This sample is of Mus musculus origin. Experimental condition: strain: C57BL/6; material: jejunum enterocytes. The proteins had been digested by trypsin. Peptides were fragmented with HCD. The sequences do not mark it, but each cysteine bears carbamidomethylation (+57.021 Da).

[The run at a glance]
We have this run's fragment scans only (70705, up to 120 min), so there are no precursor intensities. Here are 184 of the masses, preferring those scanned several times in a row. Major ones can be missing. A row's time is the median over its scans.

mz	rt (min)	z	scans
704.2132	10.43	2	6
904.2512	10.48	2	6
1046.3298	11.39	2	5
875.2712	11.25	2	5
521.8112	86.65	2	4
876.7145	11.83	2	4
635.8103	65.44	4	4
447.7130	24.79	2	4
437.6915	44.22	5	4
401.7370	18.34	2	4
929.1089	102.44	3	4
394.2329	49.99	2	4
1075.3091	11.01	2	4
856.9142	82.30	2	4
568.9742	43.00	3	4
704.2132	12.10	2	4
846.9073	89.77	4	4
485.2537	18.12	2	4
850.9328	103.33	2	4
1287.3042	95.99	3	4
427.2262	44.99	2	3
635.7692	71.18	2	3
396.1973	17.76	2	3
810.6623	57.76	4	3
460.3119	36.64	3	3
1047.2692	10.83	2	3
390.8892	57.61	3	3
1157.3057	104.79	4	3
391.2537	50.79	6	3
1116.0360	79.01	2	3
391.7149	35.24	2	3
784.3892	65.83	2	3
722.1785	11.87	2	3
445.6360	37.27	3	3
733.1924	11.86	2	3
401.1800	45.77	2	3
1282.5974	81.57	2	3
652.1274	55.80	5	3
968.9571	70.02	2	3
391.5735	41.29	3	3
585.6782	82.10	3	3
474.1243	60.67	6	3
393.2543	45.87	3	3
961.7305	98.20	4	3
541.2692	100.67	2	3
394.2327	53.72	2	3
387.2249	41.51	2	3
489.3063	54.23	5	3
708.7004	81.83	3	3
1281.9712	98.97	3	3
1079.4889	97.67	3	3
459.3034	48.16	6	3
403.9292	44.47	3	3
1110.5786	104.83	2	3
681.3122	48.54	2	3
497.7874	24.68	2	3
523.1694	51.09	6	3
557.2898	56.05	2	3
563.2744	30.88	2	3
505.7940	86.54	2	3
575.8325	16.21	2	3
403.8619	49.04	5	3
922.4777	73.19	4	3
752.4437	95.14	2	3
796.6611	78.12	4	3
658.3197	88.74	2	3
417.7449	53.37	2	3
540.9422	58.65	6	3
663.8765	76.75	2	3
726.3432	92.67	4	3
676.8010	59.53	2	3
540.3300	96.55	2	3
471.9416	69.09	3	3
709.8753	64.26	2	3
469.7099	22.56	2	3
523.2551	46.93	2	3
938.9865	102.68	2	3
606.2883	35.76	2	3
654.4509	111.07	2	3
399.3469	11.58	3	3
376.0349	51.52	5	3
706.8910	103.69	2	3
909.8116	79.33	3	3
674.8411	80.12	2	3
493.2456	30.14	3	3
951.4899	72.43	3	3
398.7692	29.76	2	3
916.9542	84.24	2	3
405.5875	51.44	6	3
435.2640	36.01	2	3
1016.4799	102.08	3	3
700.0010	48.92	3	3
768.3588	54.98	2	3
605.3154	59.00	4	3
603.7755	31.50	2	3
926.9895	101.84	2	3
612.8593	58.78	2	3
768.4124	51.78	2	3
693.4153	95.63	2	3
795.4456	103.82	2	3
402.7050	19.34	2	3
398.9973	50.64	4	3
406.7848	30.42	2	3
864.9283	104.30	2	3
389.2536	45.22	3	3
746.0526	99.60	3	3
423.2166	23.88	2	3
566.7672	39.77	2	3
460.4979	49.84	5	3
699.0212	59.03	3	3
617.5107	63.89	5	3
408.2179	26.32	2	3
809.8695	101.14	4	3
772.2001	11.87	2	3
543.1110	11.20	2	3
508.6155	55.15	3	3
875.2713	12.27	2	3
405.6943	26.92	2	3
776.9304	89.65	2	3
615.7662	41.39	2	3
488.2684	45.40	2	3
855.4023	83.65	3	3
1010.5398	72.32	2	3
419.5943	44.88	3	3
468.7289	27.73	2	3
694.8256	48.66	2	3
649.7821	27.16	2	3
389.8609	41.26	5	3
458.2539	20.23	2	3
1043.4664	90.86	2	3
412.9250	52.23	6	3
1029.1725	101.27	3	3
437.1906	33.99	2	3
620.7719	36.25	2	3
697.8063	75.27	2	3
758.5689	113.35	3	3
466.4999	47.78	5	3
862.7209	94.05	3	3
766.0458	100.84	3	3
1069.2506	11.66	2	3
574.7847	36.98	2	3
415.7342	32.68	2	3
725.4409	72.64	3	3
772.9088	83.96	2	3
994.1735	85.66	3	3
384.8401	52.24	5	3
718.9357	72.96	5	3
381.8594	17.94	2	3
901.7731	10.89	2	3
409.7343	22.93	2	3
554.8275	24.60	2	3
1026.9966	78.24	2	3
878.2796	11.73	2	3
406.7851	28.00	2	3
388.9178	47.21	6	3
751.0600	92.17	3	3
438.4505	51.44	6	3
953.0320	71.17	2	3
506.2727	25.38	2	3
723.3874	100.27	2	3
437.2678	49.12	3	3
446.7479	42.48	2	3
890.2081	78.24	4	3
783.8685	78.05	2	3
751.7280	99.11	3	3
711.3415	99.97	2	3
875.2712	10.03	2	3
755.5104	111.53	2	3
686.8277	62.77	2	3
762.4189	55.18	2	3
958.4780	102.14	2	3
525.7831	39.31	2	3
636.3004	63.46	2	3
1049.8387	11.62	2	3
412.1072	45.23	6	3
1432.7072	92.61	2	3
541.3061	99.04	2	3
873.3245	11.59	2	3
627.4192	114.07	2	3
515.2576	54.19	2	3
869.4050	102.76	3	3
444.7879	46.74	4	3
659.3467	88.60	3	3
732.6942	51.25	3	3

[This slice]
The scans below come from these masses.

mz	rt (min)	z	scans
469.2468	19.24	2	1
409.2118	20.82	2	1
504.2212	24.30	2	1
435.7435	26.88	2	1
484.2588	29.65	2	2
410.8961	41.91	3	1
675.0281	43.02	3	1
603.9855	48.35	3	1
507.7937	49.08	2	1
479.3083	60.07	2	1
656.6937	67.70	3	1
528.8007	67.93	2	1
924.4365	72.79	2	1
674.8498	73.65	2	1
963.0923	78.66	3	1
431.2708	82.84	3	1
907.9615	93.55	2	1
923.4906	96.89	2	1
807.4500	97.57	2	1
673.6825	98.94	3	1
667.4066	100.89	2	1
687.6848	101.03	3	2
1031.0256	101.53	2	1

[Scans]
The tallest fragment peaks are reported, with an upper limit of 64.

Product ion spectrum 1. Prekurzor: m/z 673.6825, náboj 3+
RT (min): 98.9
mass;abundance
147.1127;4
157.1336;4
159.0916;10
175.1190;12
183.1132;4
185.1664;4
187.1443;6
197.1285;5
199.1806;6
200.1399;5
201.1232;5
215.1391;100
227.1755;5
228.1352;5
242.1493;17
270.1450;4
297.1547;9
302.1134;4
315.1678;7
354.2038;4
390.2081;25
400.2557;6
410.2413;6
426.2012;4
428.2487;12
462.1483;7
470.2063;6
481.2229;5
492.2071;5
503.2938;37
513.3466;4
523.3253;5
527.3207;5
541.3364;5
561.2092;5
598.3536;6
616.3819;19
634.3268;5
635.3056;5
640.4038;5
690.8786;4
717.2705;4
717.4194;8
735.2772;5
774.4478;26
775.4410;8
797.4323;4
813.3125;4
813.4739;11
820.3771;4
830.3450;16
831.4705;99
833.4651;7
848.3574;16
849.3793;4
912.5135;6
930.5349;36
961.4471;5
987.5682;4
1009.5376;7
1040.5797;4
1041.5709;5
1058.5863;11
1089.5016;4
Peak assignments:
y1 +R	175.1190
y4 +GSA	390.2081
y5 +I	503.2938
y6 +I	616.3819
y7 +T	717.4194
y8 +G	774.4478
y9 +G	831.4705
y10 +V	930.5349
y11 +Q	1058.5863
b2 +WD	302.1134
b3 +C	462.1483
b4 +V	561.2092
b6 +SS	735.2772
b7 +I	848.3574
b8 +L	961.4471
b9 +Q	1089.5016
y10-H2O	912.5135
y11-H2O	1040.5797
y11-NH3	1041.5709
b6-H2O	717.2705
b7-H2O	830.3450
int SI-H2O	183.1132
int TI-CO	187.1443
int TI-H2O	197.1285
int IL-CO	199.1806
int QV-CO	200.1399
int SI	201.1232
int TI	215.1391
int IL	227.1755
int QV	228.1352
int LQ	242.1493
int VGGT	315.1678
W immonium	159.0916
Peptide candidates: {"WDCVSSILQVGGTIIGSAR": "99%"}

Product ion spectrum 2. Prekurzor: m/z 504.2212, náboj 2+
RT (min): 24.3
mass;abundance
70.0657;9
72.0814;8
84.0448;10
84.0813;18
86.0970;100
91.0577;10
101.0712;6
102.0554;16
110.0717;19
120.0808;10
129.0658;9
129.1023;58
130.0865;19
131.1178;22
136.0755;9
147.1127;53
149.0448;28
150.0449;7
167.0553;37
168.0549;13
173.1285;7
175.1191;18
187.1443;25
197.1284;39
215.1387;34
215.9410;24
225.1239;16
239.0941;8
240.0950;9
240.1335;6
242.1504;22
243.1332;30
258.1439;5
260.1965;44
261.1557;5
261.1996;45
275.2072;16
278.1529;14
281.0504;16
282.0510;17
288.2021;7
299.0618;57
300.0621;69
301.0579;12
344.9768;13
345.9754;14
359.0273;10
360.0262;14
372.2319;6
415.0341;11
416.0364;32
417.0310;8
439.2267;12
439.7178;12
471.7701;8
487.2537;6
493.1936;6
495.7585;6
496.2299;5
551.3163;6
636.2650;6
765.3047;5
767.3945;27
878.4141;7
Peak assignments:
y1 +K	147.1127
y2 +M	278.1529
y5 +NED	636.2650
y6 +E	765.3047
b2 +EI	243.1332
y1-H2O	129.1023
y1-NH3	130.0865
b2-H2O	225.1239
a1	102.0554
a2	215.1387
E-H2O immonium	84.0448
K-NH3 immonium	84.0813
L/I immonium	86.0970
Peptide candidates: {"EIENEDMK": "99%"}

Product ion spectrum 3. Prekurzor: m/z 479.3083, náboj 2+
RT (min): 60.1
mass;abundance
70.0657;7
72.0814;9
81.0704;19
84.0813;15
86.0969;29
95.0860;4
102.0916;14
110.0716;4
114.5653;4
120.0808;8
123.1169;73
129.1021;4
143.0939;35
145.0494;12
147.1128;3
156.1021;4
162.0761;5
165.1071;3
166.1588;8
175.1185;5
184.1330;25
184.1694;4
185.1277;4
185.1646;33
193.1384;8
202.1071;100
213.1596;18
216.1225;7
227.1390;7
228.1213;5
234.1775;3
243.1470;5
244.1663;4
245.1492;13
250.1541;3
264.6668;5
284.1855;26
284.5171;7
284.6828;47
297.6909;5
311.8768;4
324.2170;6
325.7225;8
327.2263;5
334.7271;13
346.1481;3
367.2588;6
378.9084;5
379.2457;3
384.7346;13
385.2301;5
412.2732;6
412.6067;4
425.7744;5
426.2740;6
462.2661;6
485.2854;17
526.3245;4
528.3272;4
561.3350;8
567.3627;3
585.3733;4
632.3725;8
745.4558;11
Peak assignments:
y1 +R	175.1185
y4 +SSL	462.2661
y5 +V	561.3350
y6 +A	632.3725
y7 +L	745.4558
b2 +LV	213.1596
a2	185.1646
V immonium	72.0814
L/I immonium	86.0969
Peptide candidates: {"LVLAVSSLR": "99%"}

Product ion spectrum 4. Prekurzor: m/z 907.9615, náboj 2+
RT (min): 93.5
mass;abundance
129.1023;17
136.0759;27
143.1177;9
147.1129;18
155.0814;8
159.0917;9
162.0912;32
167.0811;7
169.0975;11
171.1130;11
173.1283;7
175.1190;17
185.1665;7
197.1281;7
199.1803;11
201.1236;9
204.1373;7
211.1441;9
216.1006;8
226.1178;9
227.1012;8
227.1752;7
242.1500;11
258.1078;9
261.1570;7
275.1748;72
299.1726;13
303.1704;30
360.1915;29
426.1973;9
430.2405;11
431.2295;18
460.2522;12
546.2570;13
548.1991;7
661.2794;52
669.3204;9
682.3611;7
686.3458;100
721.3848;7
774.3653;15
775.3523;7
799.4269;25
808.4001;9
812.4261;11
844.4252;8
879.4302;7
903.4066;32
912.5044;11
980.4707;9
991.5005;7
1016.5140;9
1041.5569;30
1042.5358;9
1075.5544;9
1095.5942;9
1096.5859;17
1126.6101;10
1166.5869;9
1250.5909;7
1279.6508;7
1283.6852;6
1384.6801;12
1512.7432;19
Peak assignments:
y1 +K	147.1129
y2 +N	261.1570
y4 +AQ	460.2522
y6 +PE	686.3458
y7 +L	799.4269
y8 +L	912.5044
y9 +E	1041.5569
y12 +DDI	1384.6801
y14 +GA	1512.7432
b2 +(+26.02)-IY	303.1704
b3 +G	360.1915
b4 +A	431.2295
b5 +D	546.2570
b6 +D	661.2794
b7 +I	774.3653
b8 +E	903.4066
y1-H2O	129.1023
y6-NH3	669.3204
a2	275.1748
int LL-CO	199.1803
int LP	211.1441
int PE	227.1012
int LL	227.1752
int PEAQ	426.1973
Y immonium	136.0759
Peptide candidates: {"(+26.02)-IYGADDIELLPEAQNK": "90%"}

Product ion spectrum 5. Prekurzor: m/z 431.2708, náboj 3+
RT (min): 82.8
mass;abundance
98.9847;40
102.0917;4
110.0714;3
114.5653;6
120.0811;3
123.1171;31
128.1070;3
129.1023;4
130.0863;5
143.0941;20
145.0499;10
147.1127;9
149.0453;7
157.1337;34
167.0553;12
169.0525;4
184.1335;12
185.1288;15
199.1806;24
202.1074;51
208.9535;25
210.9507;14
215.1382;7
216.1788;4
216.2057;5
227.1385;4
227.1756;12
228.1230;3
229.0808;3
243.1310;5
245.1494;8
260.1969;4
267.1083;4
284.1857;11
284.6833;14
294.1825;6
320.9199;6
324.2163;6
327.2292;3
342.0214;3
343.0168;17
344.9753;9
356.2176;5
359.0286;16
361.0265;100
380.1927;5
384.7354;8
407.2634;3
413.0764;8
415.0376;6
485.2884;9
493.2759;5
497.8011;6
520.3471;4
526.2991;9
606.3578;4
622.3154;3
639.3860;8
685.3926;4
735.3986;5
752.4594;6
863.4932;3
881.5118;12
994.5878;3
Peak assignments:
y1 +K	147.1127
y2 +I	260.1969
y4 +HE	526.2991
y5 +L	639.3860
y6 +I	752.4594
y7 +E	881.5118
y8 +L	994.5878
y8^2	497.8011
b2 +AL	185.1288
y1-H2O	129.1023
y1-NH3	130.0863
y7-H2O	863.4932
a2	157.1337
H immonium	110.0714
Peptide candidates: {"ALLLEILHEIK": "99%"}

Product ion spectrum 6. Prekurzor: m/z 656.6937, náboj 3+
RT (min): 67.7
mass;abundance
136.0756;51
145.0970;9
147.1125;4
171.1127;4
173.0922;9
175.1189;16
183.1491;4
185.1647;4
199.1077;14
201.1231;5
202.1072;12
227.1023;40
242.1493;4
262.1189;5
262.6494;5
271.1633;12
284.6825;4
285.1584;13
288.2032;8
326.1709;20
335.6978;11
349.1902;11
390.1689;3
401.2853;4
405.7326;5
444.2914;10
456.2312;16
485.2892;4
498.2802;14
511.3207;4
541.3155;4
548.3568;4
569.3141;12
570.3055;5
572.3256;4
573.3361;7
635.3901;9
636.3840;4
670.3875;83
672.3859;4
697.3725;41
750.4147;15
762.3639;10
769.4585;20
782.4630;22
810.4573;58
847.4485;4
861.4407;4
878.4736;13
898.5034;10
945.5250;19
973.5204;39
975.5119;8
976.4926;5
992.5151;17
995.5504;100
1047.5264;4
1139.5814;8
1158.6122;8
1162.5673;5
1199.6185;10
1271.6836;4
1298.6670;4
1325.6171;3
Peak assignments:
y1 +R	175.1189
y4 +VLG	444.2914
y5 +E	573.3361
y6 +P	670.3875
y6^2	335.6978
y7 +V	769.4585
y8 +E	898.5034
y9 +P	995.5504
y9^2	498.2802
y10 +Y	1158.6122
b4	456.2312
b5 +I	569.3141
b5^2	285.1584
b6 +Q	697.3725
b6^2	349.1902
b7 +L	810.4573
b7^2	405.7326
b8 +Y	973.5204
b10 +PE	1199.6185
a7	782.4630
a8	945.5250
int LG	171.1127
int PE-CO	199.1077
int PE	227.1023
int IQ	242.1493
int PEV	326.1709
Y immonium	136.0756
Peptide candidates: {"RGQNIQLYPEVPEVLGR": "99%"}
Likely co-fragmented peptide: TAFNQDSFLLR (2+), giving b2 173.0922, y2 288.2032, y3 401.2853, y4 548.3568, y5 635.3901, y6 750.4147, y7 878.4736, y8 992.5151, y9 1139.5814

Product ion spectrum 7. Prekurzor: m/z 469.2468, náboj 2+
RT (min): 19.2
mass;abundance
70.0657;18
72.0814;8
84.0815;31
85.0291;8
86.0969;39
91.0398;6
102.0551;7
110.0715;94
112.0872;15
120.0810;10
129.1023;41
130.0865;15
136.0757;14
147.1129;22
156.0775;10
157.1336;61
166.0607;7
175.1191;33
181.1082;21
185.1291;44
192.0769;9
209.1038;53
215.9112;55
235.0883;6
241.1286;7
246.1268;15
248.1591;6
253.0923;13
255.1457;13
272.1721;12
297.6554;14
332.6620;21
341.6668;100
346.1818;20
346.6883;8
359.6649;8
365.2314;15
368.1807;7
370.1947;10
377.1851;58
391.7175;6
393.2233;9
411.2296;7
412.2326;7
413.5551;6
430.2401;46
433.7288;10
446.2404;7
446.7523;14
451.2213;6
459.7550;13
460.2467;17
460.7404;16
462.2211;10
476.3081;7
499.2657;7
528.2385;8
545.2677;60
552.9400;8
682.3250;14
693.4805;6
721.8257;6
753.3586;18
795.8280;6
Peak assignments:
y1 +R	175.1191
y2 +P	272.1721
y4 +GT	430.2401
y5 +N(+0.98)	545.2677
y6 +H	682.3250
y6^2	341.6668
y7 +A	753.3586
y7^2	377.1851
y8^2 +L	433.7288
b2 +AL	185.1291
b4 +AH	393.2233
y2-NH3	255.1457
y4-H2O	412.2326
y5-NH3	528.2385
y6-H2O^2	332.6620
y7-H2O^2	368.1807
a2	157.1336
a4	365.2314
precursor-H2O^2	460.2467
int AH-CO	181.1082
int AH	209.1038
int HN(+0.98)	253.0923
P immonium	70.0657
L/I immonium	86.0969
H immonium	110.0715
R-NH3 immonium	112.0872
Peptide candidates: {"ALAHN(+0.98)GTPR": "99%"}

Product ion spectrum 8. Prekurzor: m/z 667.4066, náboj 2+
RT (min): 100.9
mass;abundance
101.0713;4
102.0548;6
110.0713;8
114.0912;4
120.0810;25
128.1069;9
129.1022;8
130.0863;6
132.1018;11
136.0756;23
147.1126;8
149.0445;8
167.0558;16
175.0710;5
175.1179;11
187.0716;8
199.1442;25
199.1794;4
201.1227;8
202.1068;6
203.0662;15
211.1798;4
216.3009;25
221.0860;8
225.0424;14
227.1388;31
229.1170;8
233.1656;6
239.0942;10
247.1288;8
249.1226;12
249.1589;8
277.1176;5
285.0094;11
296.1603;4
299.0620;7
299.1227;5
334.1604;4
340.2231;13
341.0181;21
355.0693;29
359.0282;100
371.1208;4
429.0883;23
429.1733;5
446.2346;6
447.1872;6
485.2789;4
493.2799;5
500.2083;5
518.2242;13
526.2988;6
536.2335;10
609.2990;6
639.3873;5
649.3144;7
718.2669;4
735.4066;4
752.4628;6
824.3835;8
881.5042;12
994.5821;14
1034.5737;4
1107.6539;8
Relative to scan 5, the neutral mass is about 42.01 Da heavier. Recurring here: scan 5's y1, y4, y5, y6, y7 and y8. Shifted by that mass: that scan's b2 to 227.1388.
Peak assignments:
y1 +K	147.1126
y4 +HEI	526.2988
y5 +L	639.3873
y6 +I	752.4628
y7 +E	881.5042
y8 +L	994.5821
b2 +(+42.01)-AL	227.1388
b3 +L	340.2231
y1-H2O	129.1022
y1-NH3	130.0863
a2	199.1442
E immonium	102.0548
H immonium	110.0713
Peptide candidates: {"(+42.01)-ALLLEILHEIK": "80%"}

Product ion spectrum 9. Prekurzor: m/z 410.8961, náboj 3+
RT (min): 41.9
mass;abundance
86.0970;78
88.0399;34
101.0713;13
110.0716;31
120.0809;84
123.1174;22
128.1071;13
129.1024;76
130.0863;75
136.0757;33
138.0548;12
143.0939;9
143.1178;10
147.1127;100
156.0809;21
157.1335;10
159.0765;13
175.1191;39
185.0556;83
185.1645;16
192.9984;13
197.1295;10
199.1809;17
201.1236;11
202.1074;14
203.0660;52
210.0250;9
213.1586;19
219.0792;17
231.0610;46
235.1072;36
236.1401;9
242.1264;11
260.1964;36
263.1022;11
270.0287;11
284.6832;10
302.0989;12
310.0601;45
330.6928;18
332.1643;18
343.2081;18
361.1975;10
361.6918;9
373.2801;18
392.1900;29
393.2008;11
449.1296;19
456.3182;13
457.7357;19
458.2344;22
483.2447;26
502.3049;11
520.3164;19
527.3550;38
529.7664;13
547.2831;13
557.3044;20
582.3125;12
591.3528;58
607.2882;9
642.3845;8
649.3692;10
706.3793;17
Peak assignments:
y1 +K	147.1127
y5	502.3049
y6 +F	649.3692
b3 +(+42.01)-FRH	483.2447
b3^2	242.1264
b4 +V	582.3125
b7^2 +FGQ	457.7357
y1-H2O	129.1024
y1-NH3	130.0863
Q immonium	101.0713
H immonium	110.0716
F immonium	120.0809
b7^2 13C	458.2344
Peptide candidates: {"(+42.01)-FRHVFGQAVK": "35%"}

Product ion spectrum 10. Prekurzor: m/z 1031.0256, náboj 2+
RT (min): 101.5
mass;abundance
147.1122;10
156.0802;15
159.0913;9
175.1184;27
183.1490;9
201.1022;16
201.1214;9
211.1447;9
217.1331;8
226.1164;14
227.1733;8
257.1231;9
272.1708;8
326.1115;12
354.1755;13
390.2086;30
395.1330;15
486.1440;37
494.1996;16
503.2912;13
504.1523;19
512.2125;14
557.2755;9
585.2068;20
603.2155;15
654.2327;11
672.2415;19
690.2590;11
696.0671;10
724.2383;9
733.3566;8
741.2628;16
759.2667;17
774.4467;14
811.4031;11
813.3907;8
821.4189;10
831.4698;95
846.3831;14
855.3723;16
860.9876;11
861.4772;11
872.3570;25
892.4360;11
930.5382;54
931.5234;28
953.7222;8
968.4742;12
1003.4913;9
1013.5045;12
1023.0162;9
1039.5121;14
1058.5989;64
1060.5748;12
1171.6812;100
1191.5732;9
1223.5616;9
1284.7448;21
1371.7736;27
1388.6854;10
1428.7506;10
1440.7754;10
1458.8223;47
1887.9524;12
Against scan 1, the neutral mass is about 42.01 Da heavier. Recurring here: that scan's y1, y4, y5, y8, y9, y10 and y11. Shifted by that mass: that scan's b3 to 504.1523, b4 to 603.2155.
Peak assignments:
y1 +R	175.1184
y4 +GSA	390.2086
y5 +I	503.2912
y8 +GTI	774.4467
y9 +G	831.4698
y10 +V	930.5382
y11 +Q	1058.5989
y12 +L	1171.6812
y13 +I	1284.7448
y14 +S	1371.7736
y15 +S	1458.8223
b3 +(+42.01)-WDC	504.1523
b4 +V	603.2155
b5 +S	690.2590
b2-H2O	326.1115
b3-H2O	486.1440
b4-H2O	585.2068
b5-H2O	672.2415
b6-H2O	759.2667
b7-H2O	872.3570
a1	201.1022
int SI	201.1214
int IL	227.1733
W immonium	159.0913
Peptide candidates: {"(+42.01)-WDCVSSILQVGGTIIGSAR": "85%"}

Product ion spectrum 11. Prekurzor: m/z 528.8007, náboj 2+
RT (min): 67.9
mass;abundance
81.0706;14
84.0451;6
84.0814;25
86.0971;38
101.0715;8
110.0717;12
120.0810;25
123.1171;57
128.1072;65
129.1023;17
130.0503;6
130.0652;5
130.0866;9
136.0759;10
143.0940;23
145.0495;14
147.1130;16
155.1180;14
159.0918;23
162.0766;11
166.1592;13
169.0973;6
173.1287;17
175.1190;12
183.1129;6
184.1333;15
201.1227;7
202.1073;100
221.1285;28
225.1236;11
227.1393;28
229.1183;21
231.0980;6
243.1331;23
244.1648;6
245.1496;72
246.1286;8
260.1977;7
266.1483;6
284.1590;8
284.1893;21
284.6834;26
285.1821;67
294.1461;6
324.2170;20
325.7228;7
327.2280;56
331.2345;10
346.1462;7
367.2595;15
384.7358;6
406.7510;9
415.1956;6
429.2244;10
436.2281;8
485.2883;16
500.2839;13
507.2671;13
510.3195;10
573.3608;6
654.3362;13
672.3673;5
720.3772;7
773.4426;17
Peak assignments:
y1 +K	147.1130
y2 +L	260.1977
y3 +A	331.2345
y5 +IE	573.3608
y7 +AE	773.4426
b2 +(+42.01)-LQ	284.1590
y1-H2O	129.1023
y1-NH3	130.0866
b2-H2O	266.1483
a1	128.1072
E-H2O immonium	84.0451
K-NH3 immonium	84.0814
L/I immonium	86.0971
Q immonium	101.0715
Peptide candidates: {"(+42.01)-LQAEIEALK": "70%"}

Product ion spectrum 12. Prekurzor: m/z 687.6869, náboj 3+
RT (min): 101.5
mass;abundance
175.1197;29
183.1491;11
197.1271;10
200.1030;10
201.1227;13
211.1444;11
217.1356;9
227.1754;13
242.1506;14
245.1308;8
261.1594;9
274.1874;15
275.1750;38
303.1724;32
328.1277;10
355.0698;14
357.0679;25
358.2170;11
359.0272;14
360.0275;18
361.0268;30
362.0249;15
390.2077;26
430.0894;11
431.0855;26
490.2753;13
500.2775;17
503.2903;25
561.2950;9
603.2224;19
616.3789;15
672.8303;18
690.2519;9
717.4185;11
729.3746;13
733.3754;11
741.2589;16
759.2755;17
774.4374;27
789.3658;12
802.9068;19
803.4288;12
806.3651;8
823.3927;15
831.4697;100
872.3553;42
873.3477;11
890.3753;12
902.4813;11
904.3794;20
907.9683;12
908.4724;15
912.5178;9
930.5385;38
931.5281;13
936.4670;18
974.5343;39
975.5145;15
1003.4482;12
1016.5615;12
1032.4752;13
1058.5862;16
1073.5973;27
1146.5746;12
The same neutral mass as scan 10, in a different charge state and at about the same time. Shared peaks include that scan's b5, y1, y4, y5, y8, y9, y10 and y11.
Peak assignments:
y1 +R	175.1197
y4 +GSA	390.2077
y5 +I	503.2903
y6 +I	616.3789
y7 +T	717.4185
y8 +G	774.4374
y9 +G	831.4697
y10 +V	930.5385
y11 +Q	1058.5862
b4	603.2224
b5 +S	690.2519
b7 +SI	890.3753
b8 +L	1003.4482
y10-H2O	912.5178
y18-H2O^2	907.9683
y18-NH3^2	908.4724
b6-H2O	759.2755
b7-H2O	872.3553
Peptide candidates: {"(+42.01)-WDCVSSILQVGGTIIGSAR": "80%"}

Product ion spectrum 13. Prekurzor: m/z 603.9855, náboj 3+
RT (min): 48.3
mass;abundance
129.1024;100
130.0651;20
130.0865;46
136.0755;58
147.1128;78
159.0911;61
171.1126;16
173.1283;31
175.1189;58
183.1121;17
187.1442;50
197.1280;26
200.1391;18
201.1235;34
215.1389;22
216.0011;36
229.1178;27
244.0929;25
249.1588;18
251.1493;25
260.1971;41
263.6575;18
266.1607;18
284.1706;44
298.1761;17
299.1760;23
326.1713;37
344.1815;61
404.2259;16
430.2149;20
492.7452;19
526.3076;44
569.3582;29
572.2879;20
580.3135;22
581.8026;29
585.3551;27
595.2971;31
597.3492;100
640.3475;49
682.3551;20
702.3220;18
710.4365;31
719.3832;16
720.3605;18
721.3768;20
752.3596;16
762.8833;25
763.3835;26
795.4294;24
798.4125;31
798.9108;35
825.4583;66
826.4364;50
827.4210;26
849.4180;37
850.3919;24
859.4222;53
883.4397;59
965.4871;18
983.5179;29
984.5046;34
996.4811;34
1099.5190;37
Peak assignments:
y1 +R	175.1189
y6	859.4222
y6^2	430.2149
y7 +H	996.4811
y12^2	762.8833
y13^2 +A	798.4125
b2 +IT	215.1389
b2-H2O	197.1280
a2	187.1442
W immonium	159.0911
y12^2 13C	763.3835
y13^2 13C	798.9108
Peptide candidates: {"ITASEALKHPWICQR": "90%"}
Likely co-fragmented peptide: QRLQALDTGWNELHK (3+), giving y1 147.1128, y2 284.1706, b4 526.3076, b5 597.3492, b7 825.4583, y7 883.4397, y9 1099.5190

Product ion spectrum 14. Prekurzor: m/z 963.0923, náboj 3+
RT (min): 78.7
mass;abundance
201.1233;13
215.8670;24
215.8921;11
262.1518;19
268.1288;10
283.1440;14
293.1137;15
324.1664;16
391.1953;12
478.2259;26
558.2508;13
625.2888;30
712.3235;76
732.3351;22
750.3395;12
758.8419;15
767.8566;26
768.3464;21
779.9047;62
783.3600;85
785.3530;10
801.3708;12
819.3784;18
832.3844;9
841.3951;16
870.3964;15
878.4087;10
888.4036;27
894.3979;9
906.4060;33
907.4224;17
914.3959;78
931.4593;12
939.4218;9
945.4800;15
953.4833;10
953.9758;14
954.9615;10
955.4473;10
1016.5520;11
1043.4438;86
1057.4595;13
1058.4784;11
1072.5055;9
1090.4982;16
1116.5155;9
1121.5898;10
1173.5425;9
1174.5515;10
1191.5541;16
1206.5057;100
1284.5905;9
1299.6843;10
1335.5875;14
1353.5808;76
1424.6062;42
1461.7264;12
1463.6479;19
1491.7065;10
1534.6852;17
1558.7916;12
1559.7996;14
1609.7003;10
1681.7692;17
Peak assignments:
y2 +SR	262.1518
y3 +E	391.1953
y4 +S	478.2259
y5 +F	625.2888
y6 +S	712.3235
y7 +A	783.3600
y8 +M	914.3959
y9 +E	1043.4438
y10 +Y	1206.5057
y11 +F	1353.5808
y12 +A	1424.6062
y14 +GQ	1609.7003
b3 +SVH	324.1664
b7	732.3351
b8 +S	819.3784
b9 +S	906.4060
b11 +PS	1090.4982
b12 +T	1191.5541
b14 +SG	1335.5875
b15 +Q	1463.6479
b16 +A	1534.6852
b16^2	767.8566
b17 +F	1681.7692
b17^2	841.3951
b8-H2O	801.3708
b9-H2O	888.4036
b11-H2O	1072.5055
b12-H2O	1173.5425
b16-H2O^2	758.8419
b17-H2O^2	832.3844
a9	878.4087
int YE	293.1137
int PSTSGQ	558.2508
b12-H2O 13C	1174.5515
Peptide candidates: {"SVHFGGFSSPSTSGQAFYEMASFSESR": "99%"}

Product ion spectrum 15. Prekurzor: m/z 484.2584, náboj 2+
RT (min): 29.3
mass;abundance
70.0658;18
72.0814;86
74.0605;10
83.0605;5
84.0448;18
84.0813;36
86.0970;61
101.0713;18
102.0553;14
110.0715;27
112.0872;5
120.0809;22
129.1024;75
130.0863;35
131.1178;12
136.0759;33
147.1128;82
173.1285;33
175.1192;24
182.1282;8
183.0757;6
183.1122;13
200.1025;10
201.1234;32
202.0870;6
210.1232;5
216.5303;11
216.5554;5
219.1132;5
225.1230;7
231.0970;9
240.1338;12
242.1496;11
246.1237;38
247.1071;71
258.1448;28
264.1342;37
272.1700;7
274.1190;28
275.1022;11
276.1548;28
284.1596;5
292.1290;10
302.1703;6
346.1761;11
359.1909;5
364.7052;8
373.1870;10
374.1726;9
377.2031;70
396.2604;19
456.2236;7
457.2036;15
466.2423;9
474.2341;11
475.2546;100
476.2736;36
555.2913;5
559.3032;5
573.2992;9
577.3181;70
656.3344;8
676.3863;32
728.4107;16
Peak assignments:
y1 +K	147.1128
y2 +E	276.1548
y3 +T	377.2031
y4 +V	476.2736
y5 +T	577.3181
y6 +V	676.3863
b2 +QY	292.1290
y1-H2O	129.1024
y1-NH3	130.0863
y2-H2O	258.1448
y3-H2O	359.1909
y5-H2O	559.3032
b2-H2O	274.1190
b2-NH3	275.1022
b3-H2O	373.1870
b3-NH3	374.1726
b4-H2O	474.2341
b5-H2O	573.2992
a1	101.0713
a2	264.1342
precursor-H2O^2	475.2546
int VT-CO	173.1285
int VT-H2O	183.1122
int VT	201.1234
int TE	231.0970
int TVT-H2O	284.1596
int TVT	302.1703
V immonium	72.0814
T immonium	74.0605
E-H2O immonium	84.0448
K-NH3 immonium	84.0813
E immonium	102.0553
Y immonium	136.0759
Peptide candidates: {"QYVTVTEK": "99%"}

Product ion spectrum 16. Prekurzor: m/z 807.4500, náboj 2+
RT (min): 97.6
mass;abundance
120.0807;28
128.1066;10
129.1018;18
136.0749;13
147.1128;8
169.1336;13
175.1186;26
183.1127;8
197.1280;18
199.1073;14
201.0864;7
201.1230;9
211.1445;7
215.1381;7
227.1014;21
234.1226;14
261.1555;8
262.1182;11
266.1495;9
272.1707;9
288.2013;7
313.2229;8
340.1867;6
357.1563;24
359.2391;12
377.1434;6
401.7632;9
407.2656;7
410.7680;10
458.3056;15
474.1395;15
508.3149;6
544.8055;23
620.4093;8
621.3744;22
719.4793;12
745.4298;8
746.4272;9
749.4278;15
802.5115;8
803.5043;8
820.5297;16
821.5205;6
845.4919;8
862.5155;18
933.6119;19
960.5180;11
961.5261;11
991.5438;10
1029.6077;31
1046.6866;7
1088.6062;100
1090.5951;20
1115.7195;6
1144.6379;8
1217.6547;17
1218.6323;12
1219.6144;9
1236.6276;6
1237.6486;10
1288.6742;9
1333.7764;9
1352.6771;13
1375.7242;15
Peak assignments:
y1 +K	147.1128
y2 +N	261.1555
b2 +(+26.02)-VA	197.1280
b3 +C	357.1563
y1-H2O	129.1018
b11-NH3	1237.6486
a2	169.1336
Peptide candidates: {"(+26.02)-VACITEQVLTLVNK": "40%"}

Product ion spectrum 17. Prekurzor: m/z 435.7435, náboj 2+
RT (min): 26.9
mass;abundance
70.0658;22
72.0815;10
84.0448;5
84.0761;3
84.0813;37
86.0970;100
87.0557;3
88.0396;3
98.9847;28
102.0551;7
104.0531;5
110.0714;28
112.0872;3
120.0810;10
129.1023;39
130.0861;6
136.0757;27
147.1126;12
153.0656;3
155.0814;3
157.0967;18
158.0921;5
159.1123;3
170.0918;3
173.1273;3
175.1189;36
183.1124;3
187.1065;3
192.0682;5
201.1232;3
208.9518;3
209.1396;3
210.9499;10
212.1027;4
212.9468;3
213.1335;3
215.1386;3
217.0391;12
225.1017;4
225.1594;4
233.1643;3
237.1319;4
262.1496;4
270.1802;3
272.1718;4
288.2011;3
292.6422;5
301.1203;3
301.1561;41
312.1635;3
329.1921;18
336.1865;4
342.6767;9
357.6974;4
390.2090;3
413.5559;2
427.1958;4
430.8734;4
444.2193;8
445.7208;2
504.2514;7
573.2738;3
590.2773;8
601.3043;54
Peak assignments:
y1 +R	175.1189
y2 +S	262.1496
y3 +Q	390.2090
y4 +N	504.2514
y5 +P	601.3043
y5^2	301.1561
y6^2 +I	357.6974
b2 +GV	157.0967
b3 +I	270.1802
y1-NH3	158.0921
y5-NH3^2	292.6422
a2	129.1023
int PN	212.1027
int PNQS	427.1958
P immonium	70.0658
V immonium	72.0815
Q-NH3 immonium	84.0448
L/I immonium	86.0970
N immonium	87.0557
R-NH3 immonium	112.0872
Peptide candidates: {"GVIPNQSR": "99%"}

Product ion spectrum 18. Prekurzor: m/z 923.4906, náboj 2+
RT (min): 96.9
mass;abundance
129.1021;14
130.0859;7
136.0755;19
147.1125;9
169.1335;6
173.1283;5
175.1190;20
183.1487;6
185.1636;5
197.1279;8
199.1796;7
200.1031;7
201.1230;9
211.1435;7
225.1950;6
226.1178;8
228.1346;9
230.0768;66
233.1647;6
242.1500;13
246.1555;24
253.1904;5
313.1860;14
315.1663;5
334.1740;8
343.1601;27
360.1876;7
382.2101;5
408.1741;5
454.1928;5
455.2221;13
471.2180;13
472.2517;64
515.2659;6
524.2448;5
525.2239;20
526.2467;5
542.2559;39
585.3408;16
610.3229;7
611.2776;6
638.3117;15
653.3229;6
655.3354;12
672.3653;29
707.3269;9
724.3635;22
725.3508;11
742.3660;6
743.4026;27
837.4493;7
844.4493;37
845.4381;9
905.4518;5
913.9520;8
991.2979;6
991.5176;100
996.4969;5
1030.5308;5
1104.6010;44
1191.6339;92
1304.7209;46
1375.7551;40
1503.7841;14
Peak assignments:
y1 +R	175.1190
y2 +A	246.1555
y4 +PE	472.2517
y6 +SL	672.3653
y7 +A	743.4026
y8 +T	844.4493
y9 +F	991.5176
y10 +I	1104.6010
y11 +S	1191.6339
y12 +L	1304.7209
y13 +A	1375.7551
b2 +DN	230.0768
b3 +I	343.1601
b4 +Q	471.2180
b5 +A	542.2559
b6 +L	655.3354
b7 +S	742.3660
y4-NH3	455.2221
b4-NH3	454.1928
b5-H2O	524.2448
b5-NH3	525.2239
b6-NH3	638.3117
b7-H2O	724.3635
b7-NH3	725.3508
b8-H2O	837.4493
a3	315.1663
int LS-CO	173.1283
int LP-CO	183.1487
int QA	200.1031
int LS	201.1230
int LP	211.1435
int NI	228.1346
int IQ	242.1500
int IQA	313.1860
Peptide candidates: {"DNIQALSIFTASLPEAR": "99%"}

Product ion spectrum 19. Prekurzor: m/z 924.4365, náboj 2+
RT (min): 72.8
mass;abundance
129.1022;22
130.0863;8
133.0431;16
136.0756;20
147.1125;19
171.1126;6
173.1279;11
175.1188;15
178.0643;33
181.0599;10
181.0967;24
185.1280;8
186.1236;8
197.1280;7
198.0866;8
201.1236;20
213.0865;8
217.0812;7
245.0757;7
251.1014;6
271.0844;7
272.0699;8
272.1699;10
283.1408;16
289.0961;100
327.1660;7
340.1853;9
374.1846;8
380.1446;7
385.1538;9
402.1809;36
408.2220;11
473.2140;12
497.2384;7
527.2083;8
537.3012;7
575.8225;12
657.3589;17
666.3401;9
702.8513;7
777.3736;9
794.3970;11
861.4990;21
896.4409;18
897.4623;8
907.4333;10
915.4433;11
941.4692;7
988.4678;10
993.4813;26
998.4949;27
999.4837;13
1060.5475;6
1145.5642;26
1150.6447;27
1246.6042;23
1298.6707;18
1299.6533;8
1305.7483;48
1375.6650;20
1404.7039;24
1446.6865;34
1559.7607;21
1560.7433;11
Peak assignments:
y1 +K	147.1125
y4 +NYI	537.3012
y5 +E	666.3401
y6 +Q	794.3970
y7 +F	941.4692
y8 +G	998.4949
y9 +F	1145.5642
y10 +T	1246.6042
y11 +E	1375.6650
y12 +A	1446.6865
y13 +I	1559.7607
b2 +CQ	289.0961
b3 +I	402.1809
b4 +A	473.2140
y1-H2O	129.1022
y1-NH3	130.0863
y6-NH3	777.3736
b2-H2O	271.0844
b2-NH3	272.0699
b3-NH3	385.1538
a1	133.0431
a3	374.1846
precursor-H2O^2	915.4433
int IA	185.1280
Y immonium	136.0756
Peptide candidates: {"CQIAETFGFQENYIK": "99%"}

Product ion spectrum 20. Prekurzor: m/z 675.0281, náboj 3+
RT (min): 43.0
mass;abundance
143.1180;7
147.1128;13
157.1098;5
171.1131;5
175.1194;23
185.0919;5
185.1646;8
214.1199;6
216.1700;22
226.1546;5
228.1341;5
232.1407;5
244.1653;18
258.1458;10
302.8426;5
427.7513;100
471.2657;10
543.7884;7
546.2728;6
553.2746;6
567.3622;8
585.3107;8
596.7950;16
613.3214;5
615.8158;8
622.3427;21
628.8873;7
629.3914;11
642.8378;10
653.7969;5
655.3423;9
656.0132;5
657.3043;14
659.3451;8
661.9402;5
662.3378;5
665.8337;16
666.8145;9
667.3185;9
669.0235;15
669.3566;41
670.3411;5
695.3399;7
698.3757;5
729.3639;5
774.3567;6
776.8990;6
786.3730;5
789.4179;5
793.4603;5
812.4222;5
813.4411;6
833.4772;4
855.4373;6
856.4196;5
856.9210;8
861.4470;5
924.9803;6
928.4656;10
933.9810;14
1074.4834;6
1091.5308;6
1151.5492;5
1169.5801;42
Peak assignments:
y1 +R	175.1194
y2 +G	232.1407
y5 +PAA	471.2657
y6 +N	585.3107
y8^2 +LR	427.7513
y12^2	615.8158
y18^2	933.9810
b5	567.3622
b7 +PE	793.4603
b11	1169.5801
b14^2 +LRN	776.8990
b18^2	924.9803
y1-H2O	157.1098
precursor-H2O^3	669.0235
precursor-NH3^3	669.3566
int PS	185.0919
Peptide candidates: {"RPSILPESSSDLRNPAAGR": "90%"}

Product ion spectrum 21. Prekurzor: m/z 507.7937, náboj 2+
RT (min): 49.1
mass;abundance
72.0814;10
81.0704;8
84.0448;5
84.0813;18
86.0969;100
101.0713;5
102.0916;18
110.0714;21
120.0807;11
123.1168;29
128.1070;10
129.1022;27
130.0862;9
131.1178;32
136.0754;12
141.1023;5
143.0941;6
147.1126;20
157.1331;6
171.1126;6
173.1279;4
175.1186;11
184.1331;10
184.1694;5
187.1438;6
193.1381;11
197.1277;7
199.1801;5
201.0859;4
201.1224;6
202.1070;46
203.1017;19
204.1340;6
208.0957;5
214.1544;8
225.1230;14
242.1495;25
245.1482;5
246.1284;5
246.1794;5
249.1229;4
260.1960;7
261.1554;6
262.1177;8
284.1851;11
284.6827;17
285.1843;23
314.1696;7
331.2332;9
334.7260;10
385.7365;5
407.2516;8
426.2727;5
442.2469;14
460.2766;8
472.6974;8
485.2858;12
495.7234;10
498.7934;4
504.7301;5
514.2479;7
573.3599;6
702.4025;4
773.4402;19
Peak assignments:
y1 +K	147.1126
y2 +L	260.1960
y3 +A	331.2332
y4 +E	460.2766
y5 +I	573.3599
y6 +E	702.4025
y7 +A	773.4402
b2 +LQ	242.1495
y1-H2O	129.1022
y1-NH3	130.0862
y8-H2O^2	442.2469
b2-NH3	225.1230
a2	214.1544
precursor-H2O^2	498.7934
int AEI	314.1696
E-H2O immonium	84.0448
K-NH3 immonium	84.0813
L/I immonium	86.0969
Q immonium	101.0713
Peptide candidates: {"LQAEIEALK": "99%"}

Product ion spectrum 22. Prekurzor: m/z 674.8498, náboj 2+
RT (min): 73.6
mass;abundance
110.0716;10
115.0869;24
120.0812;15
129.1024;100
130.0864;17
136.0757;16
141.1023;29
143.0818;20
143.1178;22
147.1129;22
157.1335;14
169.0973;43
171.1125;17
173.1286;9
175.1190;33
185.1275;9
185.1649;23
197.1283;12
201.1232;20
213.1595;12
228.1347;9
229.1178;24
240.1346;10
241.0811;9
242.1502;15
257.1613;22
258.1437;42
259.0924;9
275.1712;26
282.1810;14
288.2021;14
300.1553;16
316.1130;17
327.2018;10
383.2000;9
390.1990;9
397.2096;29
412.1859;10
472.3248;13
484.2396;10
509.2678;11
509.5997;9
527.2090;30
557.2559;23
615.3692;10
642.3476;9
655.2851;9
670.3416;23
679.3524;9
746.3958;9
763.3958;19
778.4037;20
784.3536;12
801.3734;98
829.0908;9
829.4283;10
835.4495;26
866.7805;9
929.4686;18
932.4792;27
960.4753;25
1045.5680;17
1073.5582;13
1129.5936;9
Peak assignments: nothing assigned
Peptide candidates: not identified

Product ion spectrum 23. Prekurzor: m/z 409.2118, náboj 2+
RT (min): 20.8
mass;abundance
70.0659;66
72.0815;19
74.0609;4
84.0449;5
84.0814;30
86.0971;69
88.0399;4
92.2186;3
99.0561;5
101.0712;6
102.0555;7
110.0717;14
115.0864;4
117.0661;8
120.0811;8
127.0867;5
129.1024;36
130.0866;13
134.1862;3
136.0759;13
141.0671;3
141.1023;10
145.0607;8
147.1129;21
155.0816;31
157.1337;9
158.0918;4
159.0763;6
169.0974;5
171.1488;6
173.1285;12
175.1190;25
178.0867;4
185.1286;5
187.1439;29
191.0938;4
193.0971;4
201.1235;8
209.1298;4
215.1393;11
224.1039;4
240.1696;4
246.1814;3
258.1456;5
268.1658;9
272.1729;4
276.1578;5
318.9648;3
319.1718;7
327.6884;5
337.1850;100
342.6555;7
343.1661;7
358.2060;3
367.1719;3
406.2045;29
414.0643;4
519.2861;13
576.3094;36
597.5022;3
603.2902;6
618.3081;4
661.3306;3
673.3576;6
Peak assignments:
y1 +R	175.1190
y3 +SG	319.1718
y4 +S	406.2045
y5 +L	519.2861
y6 +G	576.3094
y7 +P	673.3576
y7^2	337.1850
b2 +GS	145.0607
y1-NH3	158.0918
b3-H2O	224.1039
a2	117.0661
int PG-CO	127.0867
int PG	155.0816
int LS-CO	173.1285
int LS	201.1235
int GLS	258.1456
int PGL	268.1658
P immonium	70.0659
L/I immonium	86.0971
Peptide candidates: {"GSPGLSSGR": "99%"}

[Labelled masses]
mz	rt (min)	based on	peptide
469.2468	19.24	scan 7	ALAHN(+0.98)GTPR
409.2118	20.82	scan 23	GSPGLSSGR
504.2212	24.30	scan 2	EIENEDMK
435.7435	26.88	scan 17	GVIPNQSR
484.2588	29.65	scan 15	QYVTVTEK
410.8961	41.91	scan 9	(+42.01)-FRHVFGQAVK (only a guess)
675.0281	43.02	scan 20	RPSILPESSSDLRNPAAGR
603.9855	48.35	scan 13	ITASEALKHPWICQR
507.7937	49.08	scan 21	LQAEIEALK
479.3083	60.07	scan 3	LVLAVSSLR
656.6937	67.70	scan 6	RGQNIQLYPEVPEVLGR
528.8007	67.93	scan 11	(+42.01)-LQAEIEALK (uncertain)
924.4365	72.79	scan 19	CQIAETFGFQENYIK
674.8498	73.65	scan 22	unknown
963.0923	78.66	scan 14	SVHFGGFSSPSTSGQAFYEMASFSESR
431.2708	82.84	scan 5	ALLLEILHEIK
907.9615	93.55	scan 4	(+26.02)-IYGADDIELLPEAQNK
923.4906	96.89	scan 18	DNIQALSIFTASLPEAR
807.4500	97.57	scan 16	(+26.02)-VACITEQVLTLVNK (only a guess)
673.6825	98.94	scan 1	WDCVSSILQVGGTIIGSAR
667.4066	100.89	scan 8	(+42.01)-ALLLEILHEIK (uncertain)
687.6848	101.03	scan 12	(+42.01)-WDCVSSILQVGGTIIGSAR (uncertain)
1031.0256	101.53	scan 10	(+42.01)-WDCVSSILQVGGTIIGSAR